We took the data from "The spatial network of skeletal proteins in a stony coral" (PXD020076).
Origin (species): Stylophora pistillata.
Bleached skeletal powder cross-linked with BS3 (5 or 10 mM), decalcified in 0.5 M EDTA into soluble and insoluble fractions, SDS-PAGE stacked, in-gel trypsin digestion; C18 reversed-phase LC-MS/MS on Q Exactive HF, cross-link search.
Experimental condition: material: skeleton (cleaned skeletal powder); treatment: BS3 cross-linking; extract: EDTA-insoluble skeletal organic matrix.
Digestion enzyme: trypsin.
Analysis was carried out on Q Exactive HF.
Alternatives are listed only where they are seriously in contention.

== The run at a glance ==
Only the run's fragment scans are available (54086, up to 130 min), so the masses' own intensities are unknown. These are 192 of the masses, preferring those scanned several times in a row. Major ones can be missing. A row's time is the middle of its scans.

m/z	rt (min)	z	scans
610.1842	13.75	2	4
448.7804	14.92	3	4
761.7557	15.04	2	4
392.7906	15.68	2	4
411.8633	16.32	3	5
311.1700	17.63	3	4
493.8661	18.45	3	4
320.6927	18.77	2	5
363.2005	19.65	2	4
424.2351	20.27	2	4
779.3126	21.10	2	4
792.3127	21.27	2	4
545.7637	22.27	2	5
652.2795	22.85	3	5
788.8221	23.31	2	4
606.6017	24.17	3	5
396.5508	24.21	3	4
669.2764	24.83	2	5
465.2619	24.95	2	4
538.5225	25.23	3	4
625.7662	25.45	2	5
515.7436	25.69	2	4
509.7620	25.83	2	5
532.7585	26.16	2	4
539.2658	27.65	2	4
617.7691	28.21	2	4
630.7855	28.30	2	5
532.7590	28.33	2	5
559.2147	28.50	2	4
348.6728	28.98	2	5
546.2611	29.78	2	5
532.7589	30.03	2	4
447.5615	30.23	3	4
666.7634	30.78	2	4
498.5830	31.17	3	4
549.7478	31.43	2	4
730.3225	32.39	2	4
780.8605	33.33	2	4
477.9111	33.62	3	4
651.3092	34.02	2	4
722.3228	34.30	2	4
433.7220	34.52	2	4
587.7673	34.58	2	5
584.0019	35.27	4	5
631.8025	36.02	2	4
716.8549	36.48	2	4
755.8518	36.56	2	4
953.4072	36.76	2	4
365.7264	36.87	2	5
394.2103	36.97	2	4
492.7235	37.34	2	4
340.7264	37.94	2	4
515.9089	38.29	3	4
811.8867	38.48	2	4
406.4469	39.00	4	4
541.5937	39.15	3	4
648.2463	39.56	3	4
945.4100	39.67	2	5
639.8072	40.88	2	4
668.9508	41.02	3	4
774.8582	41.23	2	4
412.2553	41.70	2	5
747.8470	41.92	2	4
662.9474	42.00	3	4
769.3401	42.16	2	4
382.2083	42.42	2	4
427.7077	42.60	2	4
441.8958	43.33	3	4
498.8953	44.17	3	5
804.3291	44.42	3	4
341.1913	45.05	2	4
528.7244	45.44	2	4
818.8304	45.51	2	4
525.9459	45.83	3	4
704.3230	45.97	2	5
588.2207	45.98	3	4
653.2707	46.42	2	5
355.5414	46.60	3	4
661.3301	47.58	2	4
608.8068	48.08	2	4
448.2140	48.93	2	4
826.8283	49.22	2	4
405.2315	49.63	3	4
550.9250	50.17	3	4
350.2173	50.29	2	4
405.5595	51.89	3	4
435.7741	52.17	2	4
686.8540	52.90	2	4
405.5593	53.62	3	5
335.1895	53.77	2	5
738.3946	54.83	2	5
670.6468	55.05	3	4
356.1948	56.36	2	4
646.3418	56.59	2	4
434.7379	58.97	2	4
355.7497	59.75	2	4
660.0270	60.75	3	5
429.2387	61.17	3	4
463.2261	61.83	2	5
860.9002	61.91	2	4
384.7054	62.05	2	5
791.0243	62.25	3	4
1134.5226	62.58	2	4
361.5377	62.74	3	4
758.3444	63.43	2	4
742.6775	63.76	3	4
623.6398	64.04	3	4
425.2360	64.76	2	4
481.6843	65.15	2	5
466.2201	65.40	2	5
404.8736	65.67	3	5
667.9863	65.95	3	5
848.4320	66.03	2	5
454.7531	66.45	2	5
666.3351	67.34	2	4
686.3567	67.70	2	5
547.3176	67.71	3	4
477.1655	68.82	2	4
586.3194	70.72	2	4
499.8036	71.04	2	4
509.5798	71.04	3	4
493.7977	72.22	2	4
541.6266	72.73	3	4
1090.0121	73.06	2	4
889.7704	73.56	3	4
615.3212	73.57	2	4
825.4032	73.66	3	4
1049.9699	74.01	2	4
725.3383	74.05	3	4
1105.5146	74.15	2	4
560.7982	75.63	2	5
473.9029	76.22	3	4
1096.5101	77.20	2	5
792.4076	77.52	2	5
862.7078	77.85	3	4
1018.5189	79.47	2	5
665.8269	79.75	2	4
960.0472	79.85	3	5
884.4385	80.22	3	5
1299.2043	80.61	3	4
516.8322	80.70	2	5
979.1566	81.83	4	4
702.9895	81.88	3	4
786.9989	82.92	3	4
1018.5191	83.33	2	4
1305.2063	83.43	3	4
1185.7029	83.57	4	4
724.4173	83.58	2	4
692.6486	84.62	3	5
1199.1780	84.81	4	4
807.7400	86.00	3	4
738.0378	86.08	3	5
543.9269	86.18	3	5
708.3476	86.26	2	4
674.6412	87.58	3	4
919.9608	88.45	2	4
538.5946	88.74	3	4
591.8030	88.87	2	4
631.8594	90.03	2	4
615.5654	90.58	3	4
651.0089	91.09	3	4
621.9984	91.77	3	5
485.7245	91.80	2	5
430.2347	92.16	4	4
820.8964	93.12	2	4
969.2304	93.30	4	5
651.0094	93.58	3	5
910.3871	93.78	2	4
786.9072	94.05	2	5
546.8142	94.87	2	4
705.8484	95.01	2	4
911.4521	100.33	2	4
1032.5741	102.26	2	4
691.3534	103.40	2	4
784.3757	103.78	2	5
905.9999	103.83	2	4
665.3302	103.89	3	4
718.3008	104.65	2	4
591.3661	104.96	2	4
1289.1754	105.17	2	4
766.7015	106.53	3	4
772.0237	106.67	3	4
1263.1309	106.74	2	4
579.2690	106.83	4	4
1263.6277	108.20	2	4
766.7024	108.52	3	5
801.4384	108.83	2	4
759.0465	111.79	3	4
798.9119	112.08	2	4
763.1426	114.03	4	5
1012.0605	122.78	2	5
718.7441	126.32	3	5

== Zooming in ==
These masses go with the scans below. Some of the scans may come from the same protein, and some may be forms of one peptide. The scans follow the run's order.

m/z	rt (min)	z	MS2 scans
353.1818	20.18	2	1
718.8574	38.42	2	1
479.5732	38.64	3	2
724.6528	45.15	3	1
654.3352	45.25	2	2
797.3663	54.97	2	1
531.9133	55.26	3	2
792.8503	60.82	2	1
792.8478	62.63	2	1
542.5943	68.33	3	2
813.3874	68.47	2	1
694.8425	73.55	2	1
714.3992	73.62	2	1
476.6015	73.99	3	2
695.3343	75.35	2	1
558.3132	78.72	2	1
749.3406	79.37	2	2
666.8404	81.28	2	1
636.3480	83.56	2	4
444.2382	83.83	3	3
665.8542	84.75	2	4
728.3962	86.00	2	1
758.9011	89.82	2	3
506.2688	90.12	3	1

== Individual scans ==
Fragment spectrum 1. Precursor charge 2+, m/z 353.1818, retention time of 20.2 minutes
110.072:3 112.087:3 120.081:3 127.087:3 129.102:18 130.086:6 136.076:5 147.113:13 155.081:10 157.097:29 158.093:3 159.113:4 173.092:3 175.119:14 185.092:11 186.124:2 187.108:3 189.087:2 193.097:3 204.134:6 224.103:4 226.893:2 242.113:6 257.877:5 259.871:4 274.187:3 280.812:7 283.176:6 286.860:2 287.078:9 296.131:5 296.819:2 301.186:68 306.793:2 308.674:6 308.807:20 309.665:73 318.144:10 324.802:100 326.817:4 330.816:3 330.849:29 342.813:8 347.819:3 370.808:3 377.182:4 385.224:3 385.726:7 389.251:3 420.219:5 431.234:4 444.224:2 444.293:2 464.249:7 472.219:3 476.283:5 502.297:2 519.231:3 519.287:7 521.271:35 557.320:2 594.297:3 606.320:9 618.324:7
Match: SPGYPGK
Estimated confidence: 0.99
Competing matches: none found
From: Deleted in malignant brain tumors 1 protein (Dmbt1, A0A2B4SUF2)
Ions assigned:
- y1 +K, 147.11
- y2 +G, 204.13
- y3 +P, 301.19
- y4 +Y, 464.25
- y5 +G, 521.27
- y6 +P, 618.32
- y6++, 309.67
- b2 +SP, 185.09
- b3 +G, 242.11
- y1-H2O, 129.10
- y1-NH3, 130.09
- y2-H2O, 186.12
- y2-NH3, 187.11
- y3-H2O, 283.18
- b3-H2O, 224.10
- a2, 157.10
- internal-PG-CO, 127.09
- internal-PG, 155.08
- internal-PGY, 318.14
- internal-PGYPG, 472.22
- imm. Y, 136.08

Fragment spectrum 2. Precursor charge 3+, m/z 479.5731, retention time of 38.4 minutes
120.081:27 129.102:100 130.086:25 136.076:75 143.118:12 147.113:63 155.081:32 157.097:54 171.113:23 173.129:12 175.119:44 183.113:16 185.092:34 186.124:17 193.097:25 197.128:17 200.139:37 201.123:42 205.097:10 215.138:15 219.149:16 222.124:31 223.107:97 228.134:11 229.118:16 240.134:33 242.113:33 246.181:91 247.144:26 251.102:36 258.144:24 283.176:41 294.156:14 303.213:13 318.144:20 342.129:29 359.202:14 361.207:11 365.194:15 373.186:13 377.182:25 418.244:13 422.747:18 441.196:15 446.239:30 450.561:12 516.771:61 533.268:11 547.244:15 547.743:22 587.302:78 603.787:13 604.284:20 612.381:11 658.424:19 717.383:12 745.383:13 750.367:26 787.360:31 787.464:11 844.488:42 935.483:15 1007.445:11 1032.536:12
Match: no peptide assigned

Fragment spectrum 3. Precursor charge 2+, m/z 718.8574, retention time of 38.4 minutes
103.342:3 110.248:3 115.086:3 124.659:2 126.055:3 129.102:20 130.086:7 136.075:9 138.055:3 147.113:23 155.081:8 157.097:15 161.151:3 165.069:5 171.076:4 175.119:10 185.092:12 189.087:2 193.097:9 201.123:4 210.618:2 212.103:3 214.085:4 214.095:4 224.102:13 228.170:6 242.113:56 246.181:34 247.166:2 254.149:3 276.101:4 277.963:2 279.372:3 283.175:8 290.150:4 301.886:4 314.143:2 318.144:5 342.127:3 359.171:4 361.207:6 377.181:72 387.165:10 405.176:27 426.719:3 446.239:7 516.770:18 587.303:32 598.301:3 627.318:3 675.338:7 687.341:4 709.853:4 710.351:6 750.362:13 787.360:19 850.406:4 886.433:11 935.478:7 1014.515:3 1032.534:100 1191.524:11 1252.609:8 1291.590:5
Match: no peptide assigned

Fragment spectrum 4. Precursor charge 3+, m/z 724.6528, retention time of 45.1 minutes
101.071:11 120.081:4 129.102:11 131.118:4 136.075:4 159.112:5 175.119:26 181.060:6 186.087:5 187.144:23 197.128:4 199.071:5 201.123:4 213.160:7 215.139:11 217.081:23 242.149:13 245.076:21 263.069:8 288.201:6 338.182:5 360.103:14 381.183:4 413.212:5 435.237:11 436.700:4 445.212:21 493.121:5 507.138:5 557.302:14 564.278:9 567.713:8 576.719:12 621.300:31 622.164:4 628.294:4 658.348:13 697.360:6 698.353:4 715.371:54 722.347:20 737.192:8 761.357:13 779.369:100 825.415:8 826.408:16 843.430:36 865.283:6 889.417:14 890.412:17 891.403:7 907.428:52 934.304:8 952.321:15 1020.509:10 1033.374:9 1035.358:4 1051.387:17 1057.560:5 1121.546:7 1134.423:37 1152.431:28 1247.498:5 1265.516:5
Match: DEDM(ox)DDKSVTIQGTGEM(ox)IR
Estimated confidence: 0.99
Competing matches: none found
From: a variant or close relative of Deleted in malignant brain tumors 1 protein (Dmbt1, A0A2B4SUF2)
Ions assigned:
- y1 +R, 175.12
- y2 +I, 288.20
- y3 +M(ox), 435.24
- y4 +E, 564.28
- y5 +G, 621.30
- y6 +T, 722.35
- y7 +G, 779.37
- y8 +Q, 907.43
- y9 +I, 1020.51
- b2 +DE, 245.08
- b3 +D, 360.10
- b4 +M(ox), 507.14
- b5 +D, 622.16
- b6 +D, 737.19
- b7 +K, 865.28
- b8 +S, 952.32
- b9 +V, 1051.39
- b10 +T, 1152.43
- b10++, 576.72
- b11 +I, 1265.52
- y5-CH4SO, 557.30
- y6-CH4SO, 658.35
- y7-CH4SO, 715.37
- y7-H2O, 761.36
- y7-H2O++, 381.18
- y8-CH4SO, 843.43
- y8-H2O, 889.42
- y8-H2O++, 445.21
- y10-CH4SO, 1057.56
- b8-H2O, 934.30
- b9-H2O, 1033.37
- b10-H2O, 1134.42
- b10-H2O++, 567.71
- b11-H2O, 1247.50
- a2, 217.08
- internal-QG, 186.09
- internal-TI-CO, 187.14
- internal-TI-H2O, 197.13
- internal-VT, 201.12
- internal-TI, 215.14
- internal-IQ, 242.15
- internal-DM(ox), 263.07
- internal-DM(ox)DD, 493.12
- imm. Q, 101.07

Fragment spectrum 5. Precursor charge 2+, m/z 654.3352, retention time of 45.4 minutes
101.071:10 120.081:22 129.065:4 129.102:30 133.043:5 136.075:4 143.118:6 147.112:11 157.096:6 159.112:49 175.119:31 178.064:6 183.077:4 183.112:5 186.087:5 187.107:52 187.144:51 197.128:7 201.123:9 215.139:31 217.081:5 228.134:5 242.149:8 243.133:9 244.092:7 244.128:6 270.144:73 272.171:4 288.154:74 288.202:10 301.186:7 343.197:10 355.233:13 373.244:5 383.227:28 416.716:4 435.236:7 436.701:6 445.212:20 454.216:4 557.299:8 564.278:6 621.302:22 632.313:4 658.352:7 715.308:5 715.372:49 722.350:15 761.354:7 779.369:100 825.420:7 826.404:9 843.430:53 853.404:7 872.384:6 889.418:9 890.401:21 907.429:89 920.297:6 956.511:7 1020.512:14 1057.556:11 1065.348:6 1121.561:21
Against scan 4, the neutral mass is about 864.28 Da lighter. Shared peaks include scan 4's y2, y3, y4, y5, y6, y7, y8 and y9. Shifted by that mass: scan 4's b9 to 187.11 (b2 here), b10 to 288.15 (b3 here).
Match: SVTIQGTGEM(ox)IR
Estimated confidence: 0.99
Competing matches: none found
From: Deleted in malignant brain tumors 1 protein (Dmbt1, A0A2B4SUF2)
Ions assigned:
- y1 +R, 175.12
- y2 +I, 288.20
- y3 +M(ox), 435.24
- y4 +E, 564.28
- y5 +G, 621.30
- y6 +T, 722.35
- y7 +G, 779.37
- y8 +Q, 907.43
- y8++, 454.22
- y9 +I, 1020.51
- y10 +T, 1121.56
- b2 +SV, 187.11
- b3 +T, 288.15
- y5-CH4SO, 557.30
- y6-CH4SO, 658.35
- y7-CH4SO, 715.37
- y7-H2O, 761.35
- y8-CH4SO, 843.43
- y8-H2O, 889.42
- y8-NH3, 890.40
- y8-H2O++, 445.21
- y9-CH4SO, 956.51
- y10-CH4SO, 1057.56
- b3-H2O, 270.14
- b4-H2O, 383.23
- a2, 159.11
- internal-VT-H2O, 183.11
- internal-QG, 186.09
- internal-TI-CO, 187.14
- internal-TI-H2O, 197.13
- internal-VT, 201.12
- internal-TI, 215.14
- internal-IQ, 242.15
- internal-TIQ, 343.20
- imm. Q, 101.07

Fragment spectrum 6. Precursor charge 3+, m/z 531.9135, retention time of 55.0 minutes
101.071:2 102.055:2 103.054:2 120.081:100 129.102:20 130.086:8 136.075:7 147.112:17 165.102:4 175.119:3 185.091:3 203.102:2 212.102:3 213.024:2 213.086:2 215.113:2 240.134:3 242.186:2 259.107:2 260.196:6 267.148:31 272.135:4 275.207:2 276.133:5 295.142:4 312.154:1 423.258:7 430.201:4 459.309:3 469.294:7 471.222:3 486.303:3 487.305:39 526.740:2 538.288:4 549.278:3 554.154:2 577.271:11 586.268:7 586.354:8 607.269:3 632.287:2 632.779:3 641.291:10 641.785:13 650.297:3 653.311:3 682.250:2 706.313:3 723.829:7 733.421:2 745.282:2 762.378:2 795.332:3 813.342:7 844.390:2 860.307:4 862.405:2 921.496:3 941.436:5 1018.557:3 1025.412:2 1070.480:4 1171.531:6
Match: FFQTEKC(cam)DDYLK
Estimated confidence: 0.99
Competing matches: none found
From: Deleted in malignant brain tumors 1 protein (Dmbt1, A0A2B4SUF2)
Ions assigned:
- y1 +K, 147.11
- y2 +L, 260.20
- y3 +Y, 423.26
- y4 +D, 538.29
- y5 +D, 653.31
- y6 +C(cam), 813.34
- y8 +EK, 1070.48
- y9 +T, 1171.53
- y9++, 586.27
- y10++ +Q, 650.30
- y11++ +F, 723.83
- b2 +FF, 295.14
- y1-H2O, 129.10
- y1-NH3, 130.09
- y2-H2O, 242.19
- y6-H2O, 795.33
- y8-H2O++, 526.74
- y10-H2O++, 641.29
- y10-NH3++, 641.79
- a2, 267.15
- internal-FQ, 276.13
- internal-C(cam)DDY, 554.15
- imm. Q, 101.07
- imm. E, 102.06
- imm. F, 120.08
- imm. Y, 136.08

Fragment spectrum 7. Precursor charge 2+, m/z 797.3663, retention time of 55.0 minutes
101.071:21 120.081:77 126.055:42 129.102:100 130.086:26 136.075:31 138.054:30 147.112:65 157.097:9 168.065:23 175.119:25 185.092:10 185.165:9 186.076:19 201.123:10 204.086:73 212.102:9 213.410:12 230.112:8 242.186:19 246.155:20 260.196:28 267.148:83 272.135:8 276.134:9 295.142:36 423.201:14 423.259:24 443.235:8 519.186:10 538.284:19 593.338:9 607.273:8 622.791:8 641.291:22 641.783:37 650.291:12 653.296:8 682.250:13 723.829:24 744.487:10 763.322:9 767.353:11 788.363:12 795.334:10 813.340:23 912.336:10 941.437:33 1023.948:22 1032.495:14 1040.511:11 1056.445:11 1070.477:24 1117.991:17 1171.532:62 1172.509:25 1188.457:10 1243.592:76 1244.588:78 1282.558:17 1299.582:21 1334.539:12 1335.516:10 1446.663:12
The same neutral mass as scan 6, at another charge and at about the same time. Recurring here: that scan's y2, y3, y4, y6, y8, y9, y10++ and y11++.
Match: FFQTEKC(cam)DDYLK
Estimated confidence: 0.99
Competing matches: none found
From: Deleted in malignant brain tumors 1 protein (Dmbt1, A0A2B4SUF2)
Ions assigned:
- y1 +K, 147.11
- y2 +L, 260.20
- y3 +Y, 423.26
- y4 +D, 538.28
- y6 +C(cam)D, 813.34
- y8 +EK, 1070.48
- y9 +T, 1171.53
- y10 +Q, 1299.58
- y10++, 650.29
- y11 +F, 1446.66
- y11++, 723.83
- b2 +FF, 295.14
- b3 +Q, 423.20
- b5 +TE, 653.30
- b8 +KC(cam)D, 1056.45
- b10 +DY, 1334.54
- y1-H2O, 129.10
- y1-NH3, 130.09
- y2-H2O, 242.19
- y6-H2O, 795.33
- y10-NH3, 1282.56
- y10-H2O++, 641.29
- y10-NH3++, 641.78
- a2, 267.15
- parent-H2O++, 788.36
- internal-QT-H2O, 212.10
- internal-QT, 230.11
- internal-FQ, 276.13
- internal-KC(cam)DD, 519.19
- imm. Q, 101.07
- imm. F, 120.08
- imm. Y, 136.08

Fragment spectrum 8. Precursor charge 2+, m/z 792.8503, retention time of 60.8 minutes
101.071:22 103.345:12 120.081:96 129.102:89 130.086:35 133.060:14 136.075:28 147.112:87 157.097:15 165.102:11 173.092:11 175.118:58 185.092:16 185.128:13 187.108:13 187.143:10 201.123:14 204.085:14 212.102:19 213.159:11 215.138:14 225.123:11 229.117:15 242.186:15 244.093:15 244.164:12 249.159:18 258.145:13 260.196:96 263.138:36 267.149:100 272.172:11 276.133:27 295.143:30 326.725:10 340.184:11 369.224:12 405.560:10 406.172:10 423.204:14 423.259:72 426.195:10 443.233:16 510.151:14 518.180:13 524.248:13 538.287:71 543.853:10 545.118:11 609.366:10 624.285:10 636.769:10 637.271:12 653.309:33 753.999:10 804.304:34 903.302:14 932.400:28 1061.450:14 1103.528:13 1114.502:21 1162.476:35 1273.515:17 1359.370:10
Relative to scan 7, the neutral mass is about 9.03 Da lighter. Shared peaks include that scan's b2, b3, y1, y2, y3 and y4. Shifted by that mass: that scan's y6 to 804.30, y8 to 1061.45, y9 to 1162.48.
Match: FFQTEKC(triox)DDYLK
Estimated confidence: 0.90
Competing matches: none found
From: Deleted in malignant brain tumors 1 protein (Dmbt1, A0A2B4SUF2)
Ions assigned:
- y1 +K, 147.11
- y2 +L, 260.20
- y3 +Y, 423.26
- y4 +D, 538.29
- y5 +D, 653.31
- y6 +C(triox), 804.30
- y8 +EK, 1061.45
- y9 +T, 1162.48
- b2 +FF, 295.14
- b3 +Q, 423.20
- b4 +T, 524.25
- y1-H2O, 129.10
- y1-NH3, 130.09
- y2-H2O, 242.19
- y10-NH3, 1273.52
- y10-H2O++, 636.77
- y10-NH3++, 637.27
- b3-NH3, 406.17
- a2, 267.15
- internal-EK, 258.15
- internal-FQ, 276.13
- internal-KC(triox)DD, 510.15
- internal-C(triox)DDY, 545.12
- imm. Q, 101.07
- imm. F, 120.08
- imm. Y, 136.08

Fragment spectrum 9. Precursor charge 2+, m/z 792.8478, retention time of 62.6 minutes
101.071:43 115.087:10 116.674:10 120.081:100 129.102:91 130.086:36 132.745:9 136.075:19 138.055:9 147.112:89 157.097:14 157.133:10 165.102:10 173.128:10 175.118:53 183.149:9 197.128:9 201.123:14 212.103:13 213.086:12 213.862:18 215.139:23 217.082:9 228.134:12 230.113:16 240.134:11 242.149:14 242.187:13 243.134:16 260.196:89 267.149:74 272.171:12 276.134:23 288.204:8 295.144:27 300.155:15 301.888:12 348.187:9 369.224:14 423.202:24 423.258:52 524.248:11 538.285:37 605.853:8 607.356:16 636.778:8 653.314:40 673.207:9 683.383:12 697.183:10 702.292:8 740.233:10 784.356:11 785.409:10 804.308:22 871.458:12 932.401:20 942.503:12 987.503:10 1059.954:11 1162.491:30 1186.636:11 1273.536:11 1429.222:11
Same precursor as scan 8, but 2 min later. Shared peaks include scan 8's b4, y1, y2, y3, y4, y5, y6 and y9.
Match: FFQTEKC(triox)DDYLK
Estimated confidence: 0.90
Competing matches: none found
From: Deleted in malignant brain tumors 1 protein (Dmbt1, A0A2B4SUF2)
Ions assigned:
- y1 +K, 147.11
- y2 +L, 260.20
- y3 +Y, 423.26
- y4 +D, 538.29
- y5 +D, 653.31
- y6 +C(triox), 804.31
- y7 +K, 932.40
- y9 +TE, 1162.49
- b2 +FF, 295.14
- b3 +Q, 423.20
- b4 +T, 524.25
- y1-H2O, 129.10
- y1-NH3, 130.09
- y2-H2O, 242.19
- y10-H2O++, 636.78
- a2, 267.15
- internal-QT-H2O, 212.10
- internal-QT, 230.11
- internal-FQ, 276.13
- imm. Q, 101.07
- imm. F, 120.08
- imm. Y, 136.08

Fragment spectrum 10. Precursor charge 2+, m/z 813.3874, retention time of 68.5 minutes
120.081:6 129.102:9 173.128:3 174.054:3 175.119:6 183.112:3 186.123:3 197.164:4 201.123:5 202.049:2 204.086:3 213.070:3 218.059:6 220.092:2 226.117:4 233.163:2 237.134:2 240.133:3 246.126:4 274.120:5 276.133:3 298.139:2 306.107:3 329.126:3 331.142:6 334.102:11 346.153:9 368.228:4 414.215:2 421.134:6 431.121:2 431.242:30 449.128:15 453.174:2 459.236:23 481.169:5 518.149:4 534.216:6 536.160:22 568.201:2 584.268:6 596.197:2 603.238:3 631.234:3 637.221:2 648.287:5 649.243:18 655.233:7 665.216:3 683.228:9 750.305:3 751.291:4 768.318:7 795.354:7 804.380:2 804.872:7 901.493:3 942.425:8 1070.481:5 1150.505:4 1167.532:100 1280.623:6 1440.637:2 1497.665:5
Match: KGC(cam)IPQFFC(cam)AQNR
Estimated confidence: 0.99
Competing matches: none found
From: Deleted in malignant brain tumors 1 protein (Dmbt1, A0A2B4SUF2)
Ions assigned:
- y1 +R, 175.12
- y5, 648.29
- y6 +F, 795.35
- y7 +F, 942.43
- y8 +Q, 1070.48
- y9 +P, 1167.53
- y9++, 584.27
- y10 +I, 1280.62
- y11 +C(cam), 1440.64
- y12 +G, 1497.67
- b2 +KG, 186.12
- b3 +C(cam), 346.15
- b4 +I, 459.24
- y9-NH3, 1150.51
- b3-NH3, 329.13
- a4, 431.24
- parent-H2O++, 804.38
- parent-NH3++, 804.87
- internal-GC(cam), 218.06
- internal-PQ, 226.12
- internal-C(cam)I-CO, 246.13
- internal-C(cam)I, 274.12
- internal-QF, 276.13
- internal-GC(cam)I, 331.14
- imm. F, 120.08

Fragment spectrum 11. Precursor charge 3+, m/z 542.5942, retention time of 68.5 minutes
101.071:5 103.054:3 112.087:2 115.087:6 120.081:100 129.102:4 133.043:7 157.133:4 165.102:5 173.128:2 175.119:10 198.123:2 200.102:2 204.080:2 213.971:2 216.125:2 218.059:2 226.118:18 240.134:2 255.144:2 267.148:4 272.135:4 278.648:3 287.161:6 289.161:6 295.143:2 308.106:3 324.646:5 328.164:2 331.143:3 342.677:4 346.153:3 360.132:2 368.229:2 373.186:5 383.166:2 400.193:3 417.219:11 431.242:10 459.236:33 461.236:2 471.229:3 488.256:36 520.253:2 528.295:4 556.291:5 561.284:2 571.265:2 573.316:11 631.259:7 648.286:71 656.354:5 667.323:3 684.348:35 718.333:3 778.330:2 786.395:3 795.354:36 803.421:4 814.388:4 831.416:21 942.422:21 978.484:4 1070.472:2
Same neutral mass as scan 10, at another charge and at about the same time. The peaks in common include scan 10's b3, b4, y1, y5, y6, y7 and y8.
Match: KGC(cam)IPQFFC(cam)AQNR
Estimated confidence: 0.99
Competing matches: none found
From: Deleted in malignant brain tumors 1 protein (Dmbt1, A0A2B4SUF2)
Ions assigned:
- y1 +R, 175.12
- y2 +N, 289.16
- y3 +Q, 417.22
- y4 +A, 488.26
- y5 +C(cam), 648.29
- y5++, 324.65
- y6 +F, 795.35
- y7 +F, 942.42
- y8 +Q, 1070.47
- b3 +KGC(cam), 346.15
- b4 +I, 459.24
- b5 +P, 556.29
- b5++, 278.65
- b6 +Q, 684.35
- b6++, 342.68
- b7 +F, 831.42
- b8 +F, 978.48
- y2-NH3, 272.14
- y3-NH3, 400.19
- y4-NH3, 471.23
- y5-NH3, 631.26
- y6-NH3, 778.33
- b6-NH3, 667.32
- b7-NH3, 814.39
- a4, 431.24
- a5, 528.30
- a6, 656.35
- a7, 803.42
- internal-PQ-CO, 198.12
- internal-AQ, 200.10
- internal-GC(cam), 218.06
- internal-PQ, 226.12
- internal-FF-CO, 267.15
- internal-FF, 295.14
- internal-FC(cam), 308.11
- internal-GC(cam)I, 331.14
- internal-C(cam)AQ, 360.13
- internal-PQF, 373.19
- internal-PQFF, 520.25
- imm. Q, 101.07
- imm. R-NH3, 112.09
- imm. F, 120.08
- imm. C(cam), 133.04

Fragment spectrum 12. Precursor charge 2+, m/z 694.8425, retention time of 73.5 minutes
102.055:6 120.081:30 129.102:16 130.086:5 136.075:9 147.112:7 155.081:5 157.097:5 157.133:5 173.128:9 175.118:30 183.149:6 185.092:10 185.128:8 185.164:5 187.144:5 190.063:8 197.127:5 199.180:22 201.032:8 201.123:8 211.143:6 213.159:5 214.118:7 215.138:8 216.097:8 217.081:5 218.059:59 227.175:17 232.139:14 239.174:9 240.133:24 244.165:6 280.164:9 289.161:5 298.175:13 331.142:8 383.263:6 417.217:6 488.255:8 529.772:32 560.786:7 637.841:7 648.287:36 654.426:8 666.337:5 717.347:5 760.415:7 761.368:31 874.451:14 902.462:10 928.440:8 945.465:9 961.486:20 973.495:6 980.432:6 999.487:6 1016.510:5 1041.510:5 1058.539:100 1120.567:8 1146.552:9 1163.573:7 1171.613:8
Match: GC(cam)LPSILC(cam)AQNR
Estimated confidence: 0.99
Competing matches: none found
From: a variant or close relative of Deleted in malignant brain tumors 1 protein (Dmbt1, A0A2B4SUF2)
Ions assigned:
- y1 +R, 175.12
- y2 +N, 289.16
- y3 +Q, 417.22
- y4 +A, 488.26
- y5 +C(cam), 648.29
- y6 +L, 761.37
- y7 +I, 874.45
- y8 +S, 961.49
- y9 +P, 1058.54
- y9++, 529.77
- y10 +L, 1171.61
- b2 +GC(cam), 218.06
- b3 +L, 331.14
- y9-NH3, 1041.51
- a2, 190.06
- internal-PS-CO, 157.10
- internal-SI-CO, 173.13
- internal-LP-CO, 183.15
- internal-PS, 185.09
- internal-IL-CO, 199.18
- internal-SI, 201.12
- internal-LP, 211.14
- internal-IL, 227.18
- internal-LPS-H2O, 280.16
- internal-LPS, 298.18

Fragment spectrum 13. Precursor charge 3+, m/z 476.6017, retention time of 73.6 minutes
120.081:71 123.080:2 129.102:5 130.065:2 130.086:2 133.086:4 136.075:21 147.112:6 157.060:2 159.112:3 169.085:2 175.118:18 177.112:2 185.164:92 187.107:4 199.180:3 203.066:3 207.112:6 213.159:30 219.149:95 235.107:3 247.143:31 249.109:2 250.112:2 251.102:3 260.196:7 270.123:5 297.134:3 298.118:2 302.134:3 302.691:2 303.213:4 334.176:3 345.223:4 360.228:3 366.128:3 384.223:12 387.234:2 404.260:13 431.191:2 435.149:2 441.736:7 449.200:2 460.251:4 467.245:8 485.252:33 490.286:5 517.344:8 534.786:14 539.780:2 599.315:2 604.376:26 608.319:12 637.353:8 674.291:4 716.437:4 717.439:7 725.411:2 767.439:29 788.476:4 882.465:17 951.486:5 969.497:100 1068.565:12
Match: LVFVSDYSITKR
Estimated confidence: 0.99
Competing matches: none found
From: Deleted in malignant brain tumors 1 protein (Dmbt1, A0A2B4SUF2)
Ions assigned:
- y1 +R, 175.12
- y2 +K, 303.21
- y3 +T, 404.26
- y4 +I, 517.34
- y5 +S, 604.38
- y5++, 302.69
- y6 +Y, 767.44
- y6++, 384.22
- y7 +D, 882.47
- y7++, 441.74
- y8 +S, 969.50
- y8++, 485.25
- y9 +V, 1068.57
- y9++, 534.79
- y10++ +F, 608.32
- b2 +LV, 213.16
- b3 +F, 360.23
- y3-NH3, 387.23
- y8-H2O, 951.49
- y10-H2O++, 599.32
- a2, 185.16
- internal-VS-CO, 159.11
- internal-VS, 187.11
- internal-SD, 203.07
- internal-VF-CO, 219.15
- internal-VF, 247.14
- internal-YS, 251.10
- internal-VSD, 302.13
- internal-FVS, 334.18
- internal-SDY, 366.13
- internal-FVSD, 449.20
- imm. F, 120.08
- imm. Y, 136.08

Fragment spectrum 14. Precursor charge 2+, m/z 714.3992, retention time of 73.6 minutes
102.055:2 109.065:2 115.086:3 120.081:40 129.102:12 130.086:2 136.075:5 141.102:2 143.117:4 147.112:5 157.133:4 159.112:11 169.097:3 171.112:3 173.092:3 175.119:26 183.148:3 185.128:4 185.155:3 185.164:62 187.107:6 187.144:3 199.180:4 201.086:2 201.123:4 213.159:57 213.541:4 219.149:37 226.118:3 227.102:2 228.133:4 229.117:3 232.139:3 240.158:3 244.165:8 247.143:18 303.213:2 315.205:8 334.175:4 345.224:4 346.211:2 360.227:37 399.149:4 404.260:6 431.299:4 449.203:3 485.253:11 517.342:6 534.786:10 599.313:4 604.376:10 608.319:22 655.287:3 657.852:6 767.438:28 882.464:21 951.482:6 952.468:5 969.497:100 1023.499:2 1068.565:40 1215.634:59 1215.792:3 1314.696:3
Same neutral mass as scan 13, at another charge and at about the same time. Recurring here: that scan's y5, y6, y7, y8, y8++, y9, y9++ and y10++.
Match: LVFVSDYSITKR
Estimated confidence: 0.99
Competing matches: none found
From: Deleted in malignant brain tumors 1 protein (Dmbt1, A0A2B4SUF2)
Ions assigned:
- y1 +R, 175.12
- y2 +K, 303.21
- y3 +T, 404.26
- y4 +I, 517.34
- y5 +S, 604.38
- y6 +Y, 767.44
- y7 +D, 882.46
- y8 +S, 969.50
- y8++, 485.25
- y9 +V, 1068.57
- y9++, 534.79
- y10 +F, 1215.63
- y10++, 608.32
- y11 +V, 1314.70
- y11++, 657.85
- b2 +LV, 213.16
- b3 +F, 360.23
- y8-H2O, 951.48
- y8-NH3, 952.47
- y10-H2O++, 599.31
- a2, 185.16
- internal-VS-CO, 159.11
- internal-VS-H2O, 169.10
- internal-VS, 187.11
- internal-SI, 201.12
- internal-VF-CO, 219.15
- internal-VF, 247.14
- internal-FVS, 334.18
- internal-VFV, 346.21
- internal-FVSD, 449.20
- imm. F, 120.08
- imm. Y, 136.08

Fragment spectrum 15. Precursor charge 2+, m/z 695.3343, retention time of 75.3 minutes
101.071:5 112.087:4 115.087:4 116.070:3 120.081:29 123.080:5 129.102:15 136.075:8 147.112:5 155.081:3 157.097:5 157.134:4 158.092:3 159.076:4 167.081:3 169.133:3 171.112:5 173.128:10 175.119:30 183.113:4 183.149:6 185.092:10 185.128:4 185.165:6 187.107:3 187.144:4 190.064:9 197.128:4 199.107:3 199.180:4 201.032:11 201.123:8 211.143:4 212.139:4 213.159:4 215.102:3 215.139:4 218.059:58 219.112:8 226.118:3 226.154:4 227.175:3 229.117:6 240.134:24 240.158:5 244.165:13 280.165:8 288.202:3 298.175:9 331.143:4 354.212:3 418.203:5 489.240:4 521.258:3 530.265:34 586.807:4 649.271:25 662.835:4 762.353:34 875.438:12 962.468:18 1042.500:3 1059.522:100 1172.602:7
Relative to scan 12, the neutral mass is about 0.98 Da heavier. The peaks in common include that scan's b2, b3 and y1. Moved by the same mass: that scan's y3 to 418.20, y4 to 489.24, y5 to 649.27, y6 to 762.35, y7 to 875.44.
Match: GC(cam)LPSILC(cam)AQN(deam)R
Estimated confidence: 0.85
Competing matches: GC(cam)LPSILC(cam)AQ(deam)NR (0.10)
From: a variant or close relative of Deleted in malignant brain tumors 1 protein (Dmbt1, A0A2B4SUF2)
Ions assigned (top candidate):
- y1 +R, 175.12
- y3 +QN(deam), 418.20
- y4 +A, 489.24
- y5 +C(cam), 649.27
- y6 +L, 762.35
- y7 +I, 875.44
- y8 +S, 962.47
- y9 +P, 1059.52
- y9++, 530.27
- y10 +L, 1172.60
- y10++, 586.81
- b2 +GC(cam), 218.06
- b3 +L, 331.14
- y1-NH3, 158.09
- y9-NH3, 1042.50
- y9-H2O++, 521.26
- a2, 190.06
- internal-PS-CO, 157.10
- internal-PS-H2O, 167.08
- internal-SI-CO, 173.13
- internal-SI-H2O, 183.11
- internal-LP-CO, 183.15
- internal-PS, 185.09
- internal-IL-CO, 199.18
- internal-SI, 201.12
- internal-LP, 211.14
- internal-IL, 227.18
- internal-LPS-H2O, 280.17
- internal-LPS, 298.18
- imm. Q, 101.07
- imm. R-NH3, 112.09

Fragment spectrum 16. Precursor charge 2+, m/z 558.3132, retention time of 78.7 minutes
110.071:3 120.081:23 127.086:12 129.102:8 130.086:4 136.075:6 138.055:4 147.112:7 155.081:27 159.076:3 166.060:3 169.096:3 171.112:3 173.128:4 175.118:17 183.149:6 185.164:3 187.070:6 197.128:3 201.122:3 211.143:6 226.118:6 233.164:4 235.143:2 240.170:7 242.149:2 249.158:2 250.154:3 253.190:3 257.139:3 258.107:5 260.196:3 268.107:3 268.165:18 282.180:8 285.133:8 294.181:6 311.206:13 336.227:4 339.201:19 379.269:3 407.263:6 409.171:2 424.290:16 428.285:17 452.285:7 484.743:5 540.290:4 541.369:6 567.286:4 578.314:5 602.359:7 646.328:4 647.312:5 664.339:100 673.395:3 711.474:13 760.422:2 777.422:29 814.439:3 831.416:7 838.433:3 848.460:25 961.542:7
Match: GPLALPSGTFR
Estimated confidence: 0.99
Competing matches: none found
From: Deleted in malignant brain tumors 1 protein (Dmbt1, A0A2B4SUF2)
Ions assigned:
- y1 +R, 175.12
- y5, 567.29
- y6 +P, 664.34
- y7 +L, 777.42
- y8 +A, 848.46
- y9 +L, 961.54
- b2 +GP, 155.08
- b3 +L, 268.17
- b4 +A, 339.20
- b5 +L, 452.29
- y6-H2O, 646.33
- y6-NH3, 647.31
- b3-H2O, 250.15
- a2, 127.09
- a3, 240.17
- a4, 311.21
- a5, 424.29
- internal-GT, 159.08
- internal-PL-CO, 183.15
- internal-PL, 211.14
- internal-PLA, 282.18
- imm. F, 120.08

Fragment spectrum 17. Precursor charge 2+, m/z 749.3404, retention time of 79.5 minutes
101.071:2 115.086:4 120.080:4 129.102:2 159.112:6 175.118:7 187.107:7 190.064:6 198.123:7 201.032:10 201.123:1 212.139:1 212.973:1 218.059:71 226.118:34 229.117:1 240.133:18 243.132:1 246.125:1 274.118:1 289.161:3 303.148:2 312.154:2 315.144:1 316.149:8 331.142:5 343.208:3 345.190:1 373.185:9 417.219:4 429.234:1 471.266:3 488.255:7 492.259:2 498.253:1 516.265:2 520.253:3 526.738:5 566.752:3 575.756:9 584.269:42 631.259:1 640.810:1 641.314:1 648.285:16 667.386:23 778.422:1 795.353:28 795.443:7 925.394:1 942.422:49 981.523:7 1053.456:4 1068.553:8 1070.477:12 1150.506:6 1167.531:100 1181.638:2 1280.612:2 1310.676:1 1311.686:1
Compared with scan 10, this peptide measures about 128.09 Da lighter. Recurring here: scan 10's y1, y5, y6, y7, y8, y9, y9++ and y10. Moved by the same mass: scan 10's b3 to 218.06 (b2 here), b4 to 331.14 (b3 here).
Match: GC(cam)IPQFFC(cam)AQNR
Estimated confidence: 0.99
Competing matches: none found
From: Deleted in malignant brain tumors 1 protein (Dmbt1, A0A2B4SUF2)
Ions assigned:
- y1 +R, 175.12
- y2 +N, 289.16
- y3 +Q, 417.22
- y4 +A, 488.26
- y5 +C(cam), 648.29
- y6 +F, 795.35
- y7 +F, 942.42
- y8 +Q, 1070.48
- y9 +P, 1167.53
- y9++, 584.27
- y10 +I, 1280.61
- y10++, 640.81
- b2 +GC(cam), 218.06
- b3 +I, 331.14
- y5-NH3, 631.26
- y7-NH3, 925.39
- y8-NH3, 1053.46
- y9-NH3, 1150.51
- y9-NH3++, 575.76
- a2, 190.06
- a3, 303.15
- internal-PQ-CO, 198.12
- internal-PQ, 226.12
- internal-PQF, 373.19
- internal-PQFF, 520.25
- imm. Q, 101.07
- imm. F, 120.08
- y10++ 13C, 641.31

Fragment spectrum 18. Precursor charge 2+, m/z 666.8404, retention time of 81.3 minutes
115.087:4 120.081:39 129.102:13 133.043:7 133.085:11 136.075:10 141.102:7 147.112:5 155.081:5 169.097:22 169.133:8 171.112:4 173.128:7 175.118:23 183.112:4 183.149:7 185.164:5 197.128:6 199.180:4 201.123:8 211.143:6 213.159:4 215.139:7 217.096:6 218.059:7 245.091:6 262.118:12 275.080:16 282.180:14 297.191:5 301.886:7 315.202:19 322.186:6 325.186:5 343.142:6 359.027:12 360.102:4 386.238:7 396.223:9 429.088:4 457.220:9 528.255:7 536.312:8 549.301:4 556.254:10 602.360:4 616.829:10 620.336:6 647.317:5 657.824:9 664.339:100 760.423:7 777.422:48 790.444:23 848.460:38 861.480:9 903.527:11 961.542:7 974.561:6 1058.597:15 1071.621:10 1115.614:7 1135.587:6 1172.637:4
Against scan 16, the neutral mass is about 217.05 Da heavier. Shared peaks include that scan's y1, y6, y7, y8 and y9. Shifted by that mass: scan 16's b4 to 556.25 (b6 here).
Match: C(cam)GGPLALPSGTFR
Estimated confidence: 0.99
Competing matches: none found
From: Deleted in malignant brain tumors 1 protein (Dmbt1, A0A2B4SUF2)
Ions assigned:
- y1 +R, 175.12
- y2 +F, 322.19
- y6, 664.34
- y7 +L, 777.42
- y8 +A, 848.46
- y9 +L, 961.54
- y10 +P, 1058.60
- y11 +G, 1115.61
- y12 +G, 1172.64
- b2 +C(cam)G, 218.06
- b3 +G, 275.08
- b6 +PLA, 556.25
- y6-NH3, 647.32
- a1, 133.04
- a6, 528.26
- internal-GP, 155.08
- internal-PL-CO, 183.15
- internal-PL, 211.14
- internal-PLA, 282.18
- internal-GGPL, 325.19
- imm. F, 120.08

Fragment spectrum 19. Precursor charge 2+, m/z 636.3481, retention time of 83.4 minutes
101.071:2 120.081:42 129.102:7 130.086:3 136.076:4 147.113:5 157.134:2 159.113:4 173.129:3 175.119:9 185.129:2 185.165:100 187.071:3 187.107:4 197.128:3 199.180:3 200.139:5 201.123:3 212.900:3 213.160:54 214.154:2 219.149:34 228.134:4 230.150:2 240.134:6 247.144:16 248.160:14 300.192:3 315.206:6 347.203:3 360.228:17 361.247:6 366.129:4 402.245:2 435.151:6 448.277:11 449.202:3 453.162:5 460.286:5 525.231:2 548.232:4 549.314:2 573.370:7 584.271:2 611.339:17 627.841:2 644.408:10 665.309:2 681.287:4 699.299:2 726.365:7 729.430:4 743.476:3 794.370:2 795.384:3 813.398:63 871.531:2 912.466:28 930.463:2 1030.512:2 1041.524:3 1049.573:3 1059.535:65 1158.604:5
Relative to scan 13, the neutral mass is about 156.10 Da lighter. Shared peaks include scan 13's b2 and b3. Shifted by that mass: scan 13's y2 to 147.11 (y1 here), y3 to 248.16 (y2 here), y4 to 361.25 (y3 here), y5 to 448.28 (y4 here), y6 to 611.34 (y5 here).
Match: LVFVSDYSITK
Estimated confidence: 0.99
Competing matches: none found
From: Deleted in malignant brain tumors 1 protein (Dmbt1, A0A2B4SUF2)
Ions assigned:
- y1 +K, 147.11
- y2 +T, 248.16
- y3 +I, 361.25
- y4 +S, 448.28
- y5 +Y, 611.34
- y6 +D, 726.37
- y7 +S, 813.40
- y8 +V, 912.47
- y9 +F, 1059.54
- y10 +V, 1158.60
- b2 +LV, 213.16
- b3 +F, 360.23
- y1-H2O, 129.10
- y1-NH3, 130.09
- y2-H2O, 230.15
- y7-H2O, 795.38
- y9-H2O, 1041.52
- a2, 185.17
- internal-VS-CO, 159.11
- internal-SI-CO, 173.13
- internal-VS, 187.11
- internal-SI, 201.12
- internal-VF-CO, 219.15
- internal-VF, 247.14
- internal-SDY, 366.13
- internal-FVSD, 449.20
- internal-SDYS, 453.16
- imm. F, 120.08
- imm. Y, 136.08

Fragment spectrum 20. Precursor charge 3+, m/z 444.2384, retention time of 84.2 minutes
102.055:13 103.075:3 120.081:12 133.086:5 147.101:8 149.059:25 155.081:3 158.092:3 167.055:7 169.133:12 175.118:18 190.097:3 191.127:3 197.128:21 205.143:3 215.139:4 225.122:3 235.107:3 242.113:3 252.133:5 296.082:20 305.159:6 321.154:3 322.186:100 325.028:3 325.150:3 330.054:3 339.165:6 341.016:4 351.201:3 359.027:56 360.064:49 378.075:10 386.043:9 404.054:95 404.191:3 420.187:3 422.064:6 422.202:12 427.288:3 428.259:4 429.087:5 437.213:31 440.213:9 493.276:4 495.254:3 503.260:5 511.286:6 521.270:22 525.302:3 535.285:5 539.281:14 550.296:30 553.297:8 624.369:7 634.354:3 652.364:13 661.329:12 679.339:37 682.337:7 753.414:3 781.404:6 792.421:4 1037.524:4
Match: VPPGSTLELDFR
Estimated confidence: 0.99
Competing matches: none found
From: Deleted in malignant brain tumors 1 protein (Dmbt1, A0A2B4SUF2)
Ions assigned:
- y1 +R, 175.12
- y2 +F, 322.19
- y3 +D, 437.21
- y4 +L, 550.30
- y5 +E, 679.34
- y6 +L, 792.42
- y9 +GST, 1037.52
- b2 +VP, 197.13
- b4 +PG, 351.20
- b6 +ST, 539.28
- b7 +L, 652.36
- b8 +E, 781.40
- y1-NH3, 158.09
- y2-NH3, 305.16
- y3-NH3, 420.19
- y5-H2O, 661.33
- b6-H2O, 521.27
- b7-H2O, 634.35
- a2, 169.13
- a6, 511.29
- a7, 624.37
- a8, 753.41
- internal-PG, 155.08
- internal-TL, 215.14
- internal-PGS, 242.11
- internal-PPG, 252.13
- internal-PPGS, 339.17
- internal-PPGST, 440.21
- internal-PPGSTL, 553.30
- imm. E, 102.06
- imm. F, 120.08

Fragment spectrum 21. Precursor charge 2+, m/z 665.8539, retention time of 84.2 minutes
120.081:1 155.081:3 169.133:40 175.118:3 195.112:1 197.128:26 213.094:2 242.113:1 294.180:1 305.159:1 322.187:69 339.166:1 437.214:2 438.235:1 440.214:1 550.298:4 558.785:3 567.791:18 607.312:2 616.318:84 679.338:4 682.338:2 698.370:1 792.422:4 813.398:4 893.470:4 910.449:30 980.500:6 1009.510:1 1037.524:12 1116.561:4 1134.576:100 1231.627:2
The same neutral mass as scan 20, in a different charge state and at about the same time. Shared peaks include scan 20's b2, y1, y2, y3, y4, y5, y6 and y9.
Match: VPPGSTLELDFR
Estimated confidence: 0.99
Competing matches: none found
From: Deleted in malignant brain tumors 1 protein (Dmbt1, A0A2B4SUF2)
Ions assigned:
- y1 +R, 175.12
- y2 +F, 322.19
- y3 +D, 437.21
- y4 +L, 550.30
- y5 +E, 679.34
- y6 +L, 792.42
- y7 +T, 893.47
- y8 +S, 980.50
- y9 +G, 1037.52
- y10 +P, 1134.58
- y10++, 567.79
- y11 +P, 1231.63
- y11++, 616.32
- b2 +VP, 197.13
- b3 +P, 294.18
- b5 +GS, 438.24
- b10, 1009.51
- y2-NH3, 305.16
- y10-H2O, 1116.56
- y10-H2O++, 558.79
- y11-H2O++, 607.31
- a2, 169.13
- internal-PG, 155.08
- internal-PP, 195.11
- internal-PGS, 242.11
- internal-PPGS, 339.17
- internal-PPGST, 440.21
- imm. F, 120.08

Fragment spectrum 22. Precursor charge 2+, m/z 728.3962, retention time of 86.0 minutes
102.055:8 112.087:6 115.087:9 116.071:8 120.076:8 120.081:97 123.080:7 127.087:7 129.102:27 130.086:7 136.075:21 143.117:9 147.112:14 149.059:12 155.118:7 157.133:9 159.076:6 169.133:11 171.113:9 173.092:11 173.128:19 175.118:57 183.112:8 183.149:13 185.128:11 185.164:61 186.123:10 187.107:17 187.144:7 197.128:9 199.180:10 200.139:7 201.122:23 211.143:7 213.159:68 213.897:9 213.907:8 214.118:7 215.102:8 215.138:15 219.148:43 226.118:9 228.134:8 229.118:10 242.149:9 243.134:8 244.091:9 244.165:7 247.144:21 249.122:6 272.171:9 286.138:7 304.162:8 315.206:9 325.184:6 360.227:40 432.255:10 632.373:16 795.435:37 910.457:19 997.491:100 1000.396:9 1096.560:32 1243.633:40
Compared with scan 14, the neutral mass is about 27.99 Da heavier. Recurring here: scan 14's b2, b3 and y1. Shifted by that mass: scan 14's y3 to 432.26, y5 to 632.37, y6 to 795.44, y7 to 910.46, y8 to 997.49.
Match: LVFVSDYSITK(fo)R
Estimated confidence: 0.85
Competing matches: none found
From: Deleted in malignant brain tumors 1 protein (Dmbt1, A0A2B4SUF2)
Ions assigned:
- y1 +R, 175.12
- y3 +TK(fo), 432.26
- y5 +SI, 632.37
- y6 +Y, 795.44
- y7 +D, 910.46
- y8 +S, 997.49
- y9 +V, 1096.56
- y10 +F, 1243.63
- b2 +LV, 213.16
- b3 +F, 360.23
- a2, 185.16
- internal-SI-CO, 173.13
- internal-SI-H2O, 183.11
- internal-VS, 187.11
- internal-IT-CO, 187.14
- internal-IT-H2O, 197.13
- internal-SI, 201.12
- internal-IT, 215.14
- internal-VF-CO, 219.15
- internal-VF, 247.14
- imm. R-NH3, 112.09
- imm. F, 120.08
- imm. Y, 136.08

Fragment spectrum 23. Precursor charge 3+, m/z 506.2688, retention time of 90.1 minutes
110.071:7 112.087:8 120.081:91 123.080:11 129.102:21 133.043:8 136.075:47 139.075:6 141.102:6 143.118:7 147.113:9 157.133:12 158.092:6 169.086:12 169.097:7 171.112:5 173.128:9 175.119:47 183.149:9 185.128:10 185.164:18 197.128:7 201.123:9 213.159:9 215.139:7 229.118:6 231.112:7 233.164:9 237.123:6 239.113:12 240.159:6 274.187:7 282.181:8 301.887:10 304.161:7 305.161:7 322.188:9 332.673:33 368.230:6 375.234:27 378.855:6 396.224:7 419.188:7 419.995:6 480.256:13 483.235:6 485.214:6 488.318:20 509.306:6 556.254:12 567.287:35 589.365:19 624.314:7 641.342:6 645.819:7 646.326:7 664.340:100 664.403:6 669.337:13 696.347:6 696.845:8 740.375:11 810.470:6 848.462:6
Compared with scan 18, this peptide measures about 184.12 Da heavier. Shared peaks include scan 18's y1, y2, y6 and y8. Moved by the same mass: that scan's b6 to 740.38 (b8 here).
Match: ALC(cam)GGPLALPSGTFR
Estimated confidence: 0.99
Competing matches: none found
From: Deleted in malignant brain tumors 1 protein (Dmbt1, A0A2B4SUF2)
Ions assigned:
- y1 +R, 175.12
- y2 +F, 322.19
- y4 +GT, 480.26
- y5 +S, 567.29
- y6 +P, 664.34
- y6++, 332.67
- y8 +AL, 848.46
- b2 +AL, 185.13
- b6, 556.25
- b7 +L, 669.34
- b8 +A, 740.38
- y1-NH3, 158.09
- y2-NH3, 305.16
- y6-H2O, 646.33
- a2, 157.13
- a7, 641.34
- internal-PLA, 282.18
- imm. R-NH3, 112.09
- imm. F, 120.08
- imm. C(cam), 133.04

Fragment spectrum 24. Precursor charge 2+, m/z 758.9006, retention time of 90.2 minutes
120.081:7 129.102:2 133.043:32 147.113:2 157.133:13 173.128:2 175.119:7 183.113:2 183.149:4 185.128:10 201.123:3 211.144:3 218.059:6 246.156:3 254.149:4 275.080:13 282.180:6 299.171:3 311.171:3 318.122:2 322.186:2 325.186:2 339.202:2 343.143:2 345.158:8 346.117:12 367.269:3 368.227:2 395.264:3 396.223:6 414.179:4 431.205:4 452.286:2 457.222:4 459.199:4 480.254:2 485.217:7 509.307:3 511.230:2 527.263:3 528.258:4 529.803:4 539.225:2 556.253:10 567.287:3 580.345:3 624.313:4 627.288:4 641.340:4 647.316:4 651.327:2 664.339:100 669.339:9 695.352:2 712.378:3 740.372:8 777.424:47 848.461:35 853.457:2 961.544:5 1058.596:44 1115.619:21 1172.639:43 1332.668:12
Same neutral mass as scan 23, at another charge and at about the same time. Recurring here: scan 23's b7, b8, y1, y2, y4, y5, y6 and y8.
Match: ALC(cam)GGPLALPSGTFR
Estimated confidence: 0.99
Competing matches: none found
From: Deleted in malignant brain tumors 1 protein (Dmbt1, A0A2B4SUF2)
Ions assigned:
- y1 +R, 175.12
- y2 +F, 322.19
- y4 +GT, 480.25
- y5 +S, 567.29
- y6 +P, 664.34
- y7 +L, 777.42
- y8 +A, 848.46
- y9 +L, 961.54
- y10 +P, 1058.60
- y10++, 529.80
- y11 +G, 1115.62
- y12 +G, 1172.64
- y13 +C(cam), 1332.67
- b2 +AL, 185.13
- b3 +C(cam), 345.16
- b5 +GG, 459.20
- b6 +P, 556.25
- b7 +L, 669.34
- b8 +A, 740.37
- b9 +L, 853.46
- y6-NH3, 647.32
- b7-H2O, 651.33
- a2, 157.13
- a5, 431.21
- a6, 528.26
- a7, 641.34
- a8, 712.38
- internal-PL-CO, 183.15
- internal-PL, 211.14
- internal-C(cam)G, 218.06
- internal-C(cam)GG, 275.08
- internal-PLA, 282.18
- internal-GGPL, 325.19
- internal-GPLA, 339.20
- internal-PLAL, 395.26
- imm. F, 120.08
- imm. C(cam), 133.04

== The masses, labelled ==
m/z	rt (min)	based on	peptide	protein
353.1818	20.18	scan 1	SPGYPGK	Dmbt1
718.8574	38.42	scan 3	unknown	-
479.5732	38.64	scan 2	unknown	-
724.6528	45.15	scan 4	DEDM(ox)DDKSVTIQGTGEM(ox)IR	a variant or close relative of Dmbt1
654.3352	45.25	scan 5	SVTIQGTGEM(ox)IR	Dmbt1
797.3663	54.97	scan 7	FFQTEKC(cam)DDYLK	Dmbt1
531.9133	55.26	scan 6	FFQTEKC(cam)DDYLK	Dmbt1
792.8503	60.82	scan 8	FFQTEKC(triox)DDYLK	Dmbt1
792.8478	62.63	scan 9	FFQTEKC(triox)DDYLK	Dmbt1
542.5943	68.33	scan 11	KGC(cam)IPQFFC(cam)AQNR	Dmbt1
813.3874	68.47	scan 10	KGC(cam)IPQFFC(cam)AQNR	Dmbt1
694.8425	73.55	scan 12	GC(cam)LPSILC(cam)AQNR	a variant or close relative of Dmbt1
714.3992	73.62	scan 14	LVFVSDYSITKR	Dmbt1
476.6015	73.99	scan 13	LVFVSDYSITKR	Dmbt1
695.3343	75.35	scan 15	GC(cam)LPSILC(cam)AQN(deam)R (site uncertain)	a variant or close relative of Dmbt1
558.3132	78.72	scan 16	GPLALPSGTFR	Dmbt1
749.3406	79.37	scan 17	GC(cam)IPQFFC(cam)AQNR	Dmbt1
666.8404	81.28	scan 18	C(cam)GGPLALPSGTFR	Dmbt1
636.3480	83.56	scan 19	LVFVSDYSITK	Dmbt1
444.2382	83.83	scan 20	VPPGSTLELDFR	Dmbt1
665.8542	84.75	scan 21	VPPGSTLELDFR	Dmbt1
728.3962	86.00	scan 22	LVFVSDYSITK(fo)R	Dmbt1
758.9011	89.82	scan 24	ALC(cam)GGPLALPSGTFR	Dmbt1
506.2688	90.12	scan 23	ALC(cam)GGPLALPSGTFR	Dmbt1

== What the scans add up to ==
- Scans 1, 4, 5, 6, 7, 8, 9, 10, 11, 12, 13, 14, 15, 16, 17, 18, 19, 20, 21, 22, 23 and 24: 13 peptides of Deleted in malignant brain tumors 1 protein (Dmbt1, A0A2B4SUF2) or of its close relatives.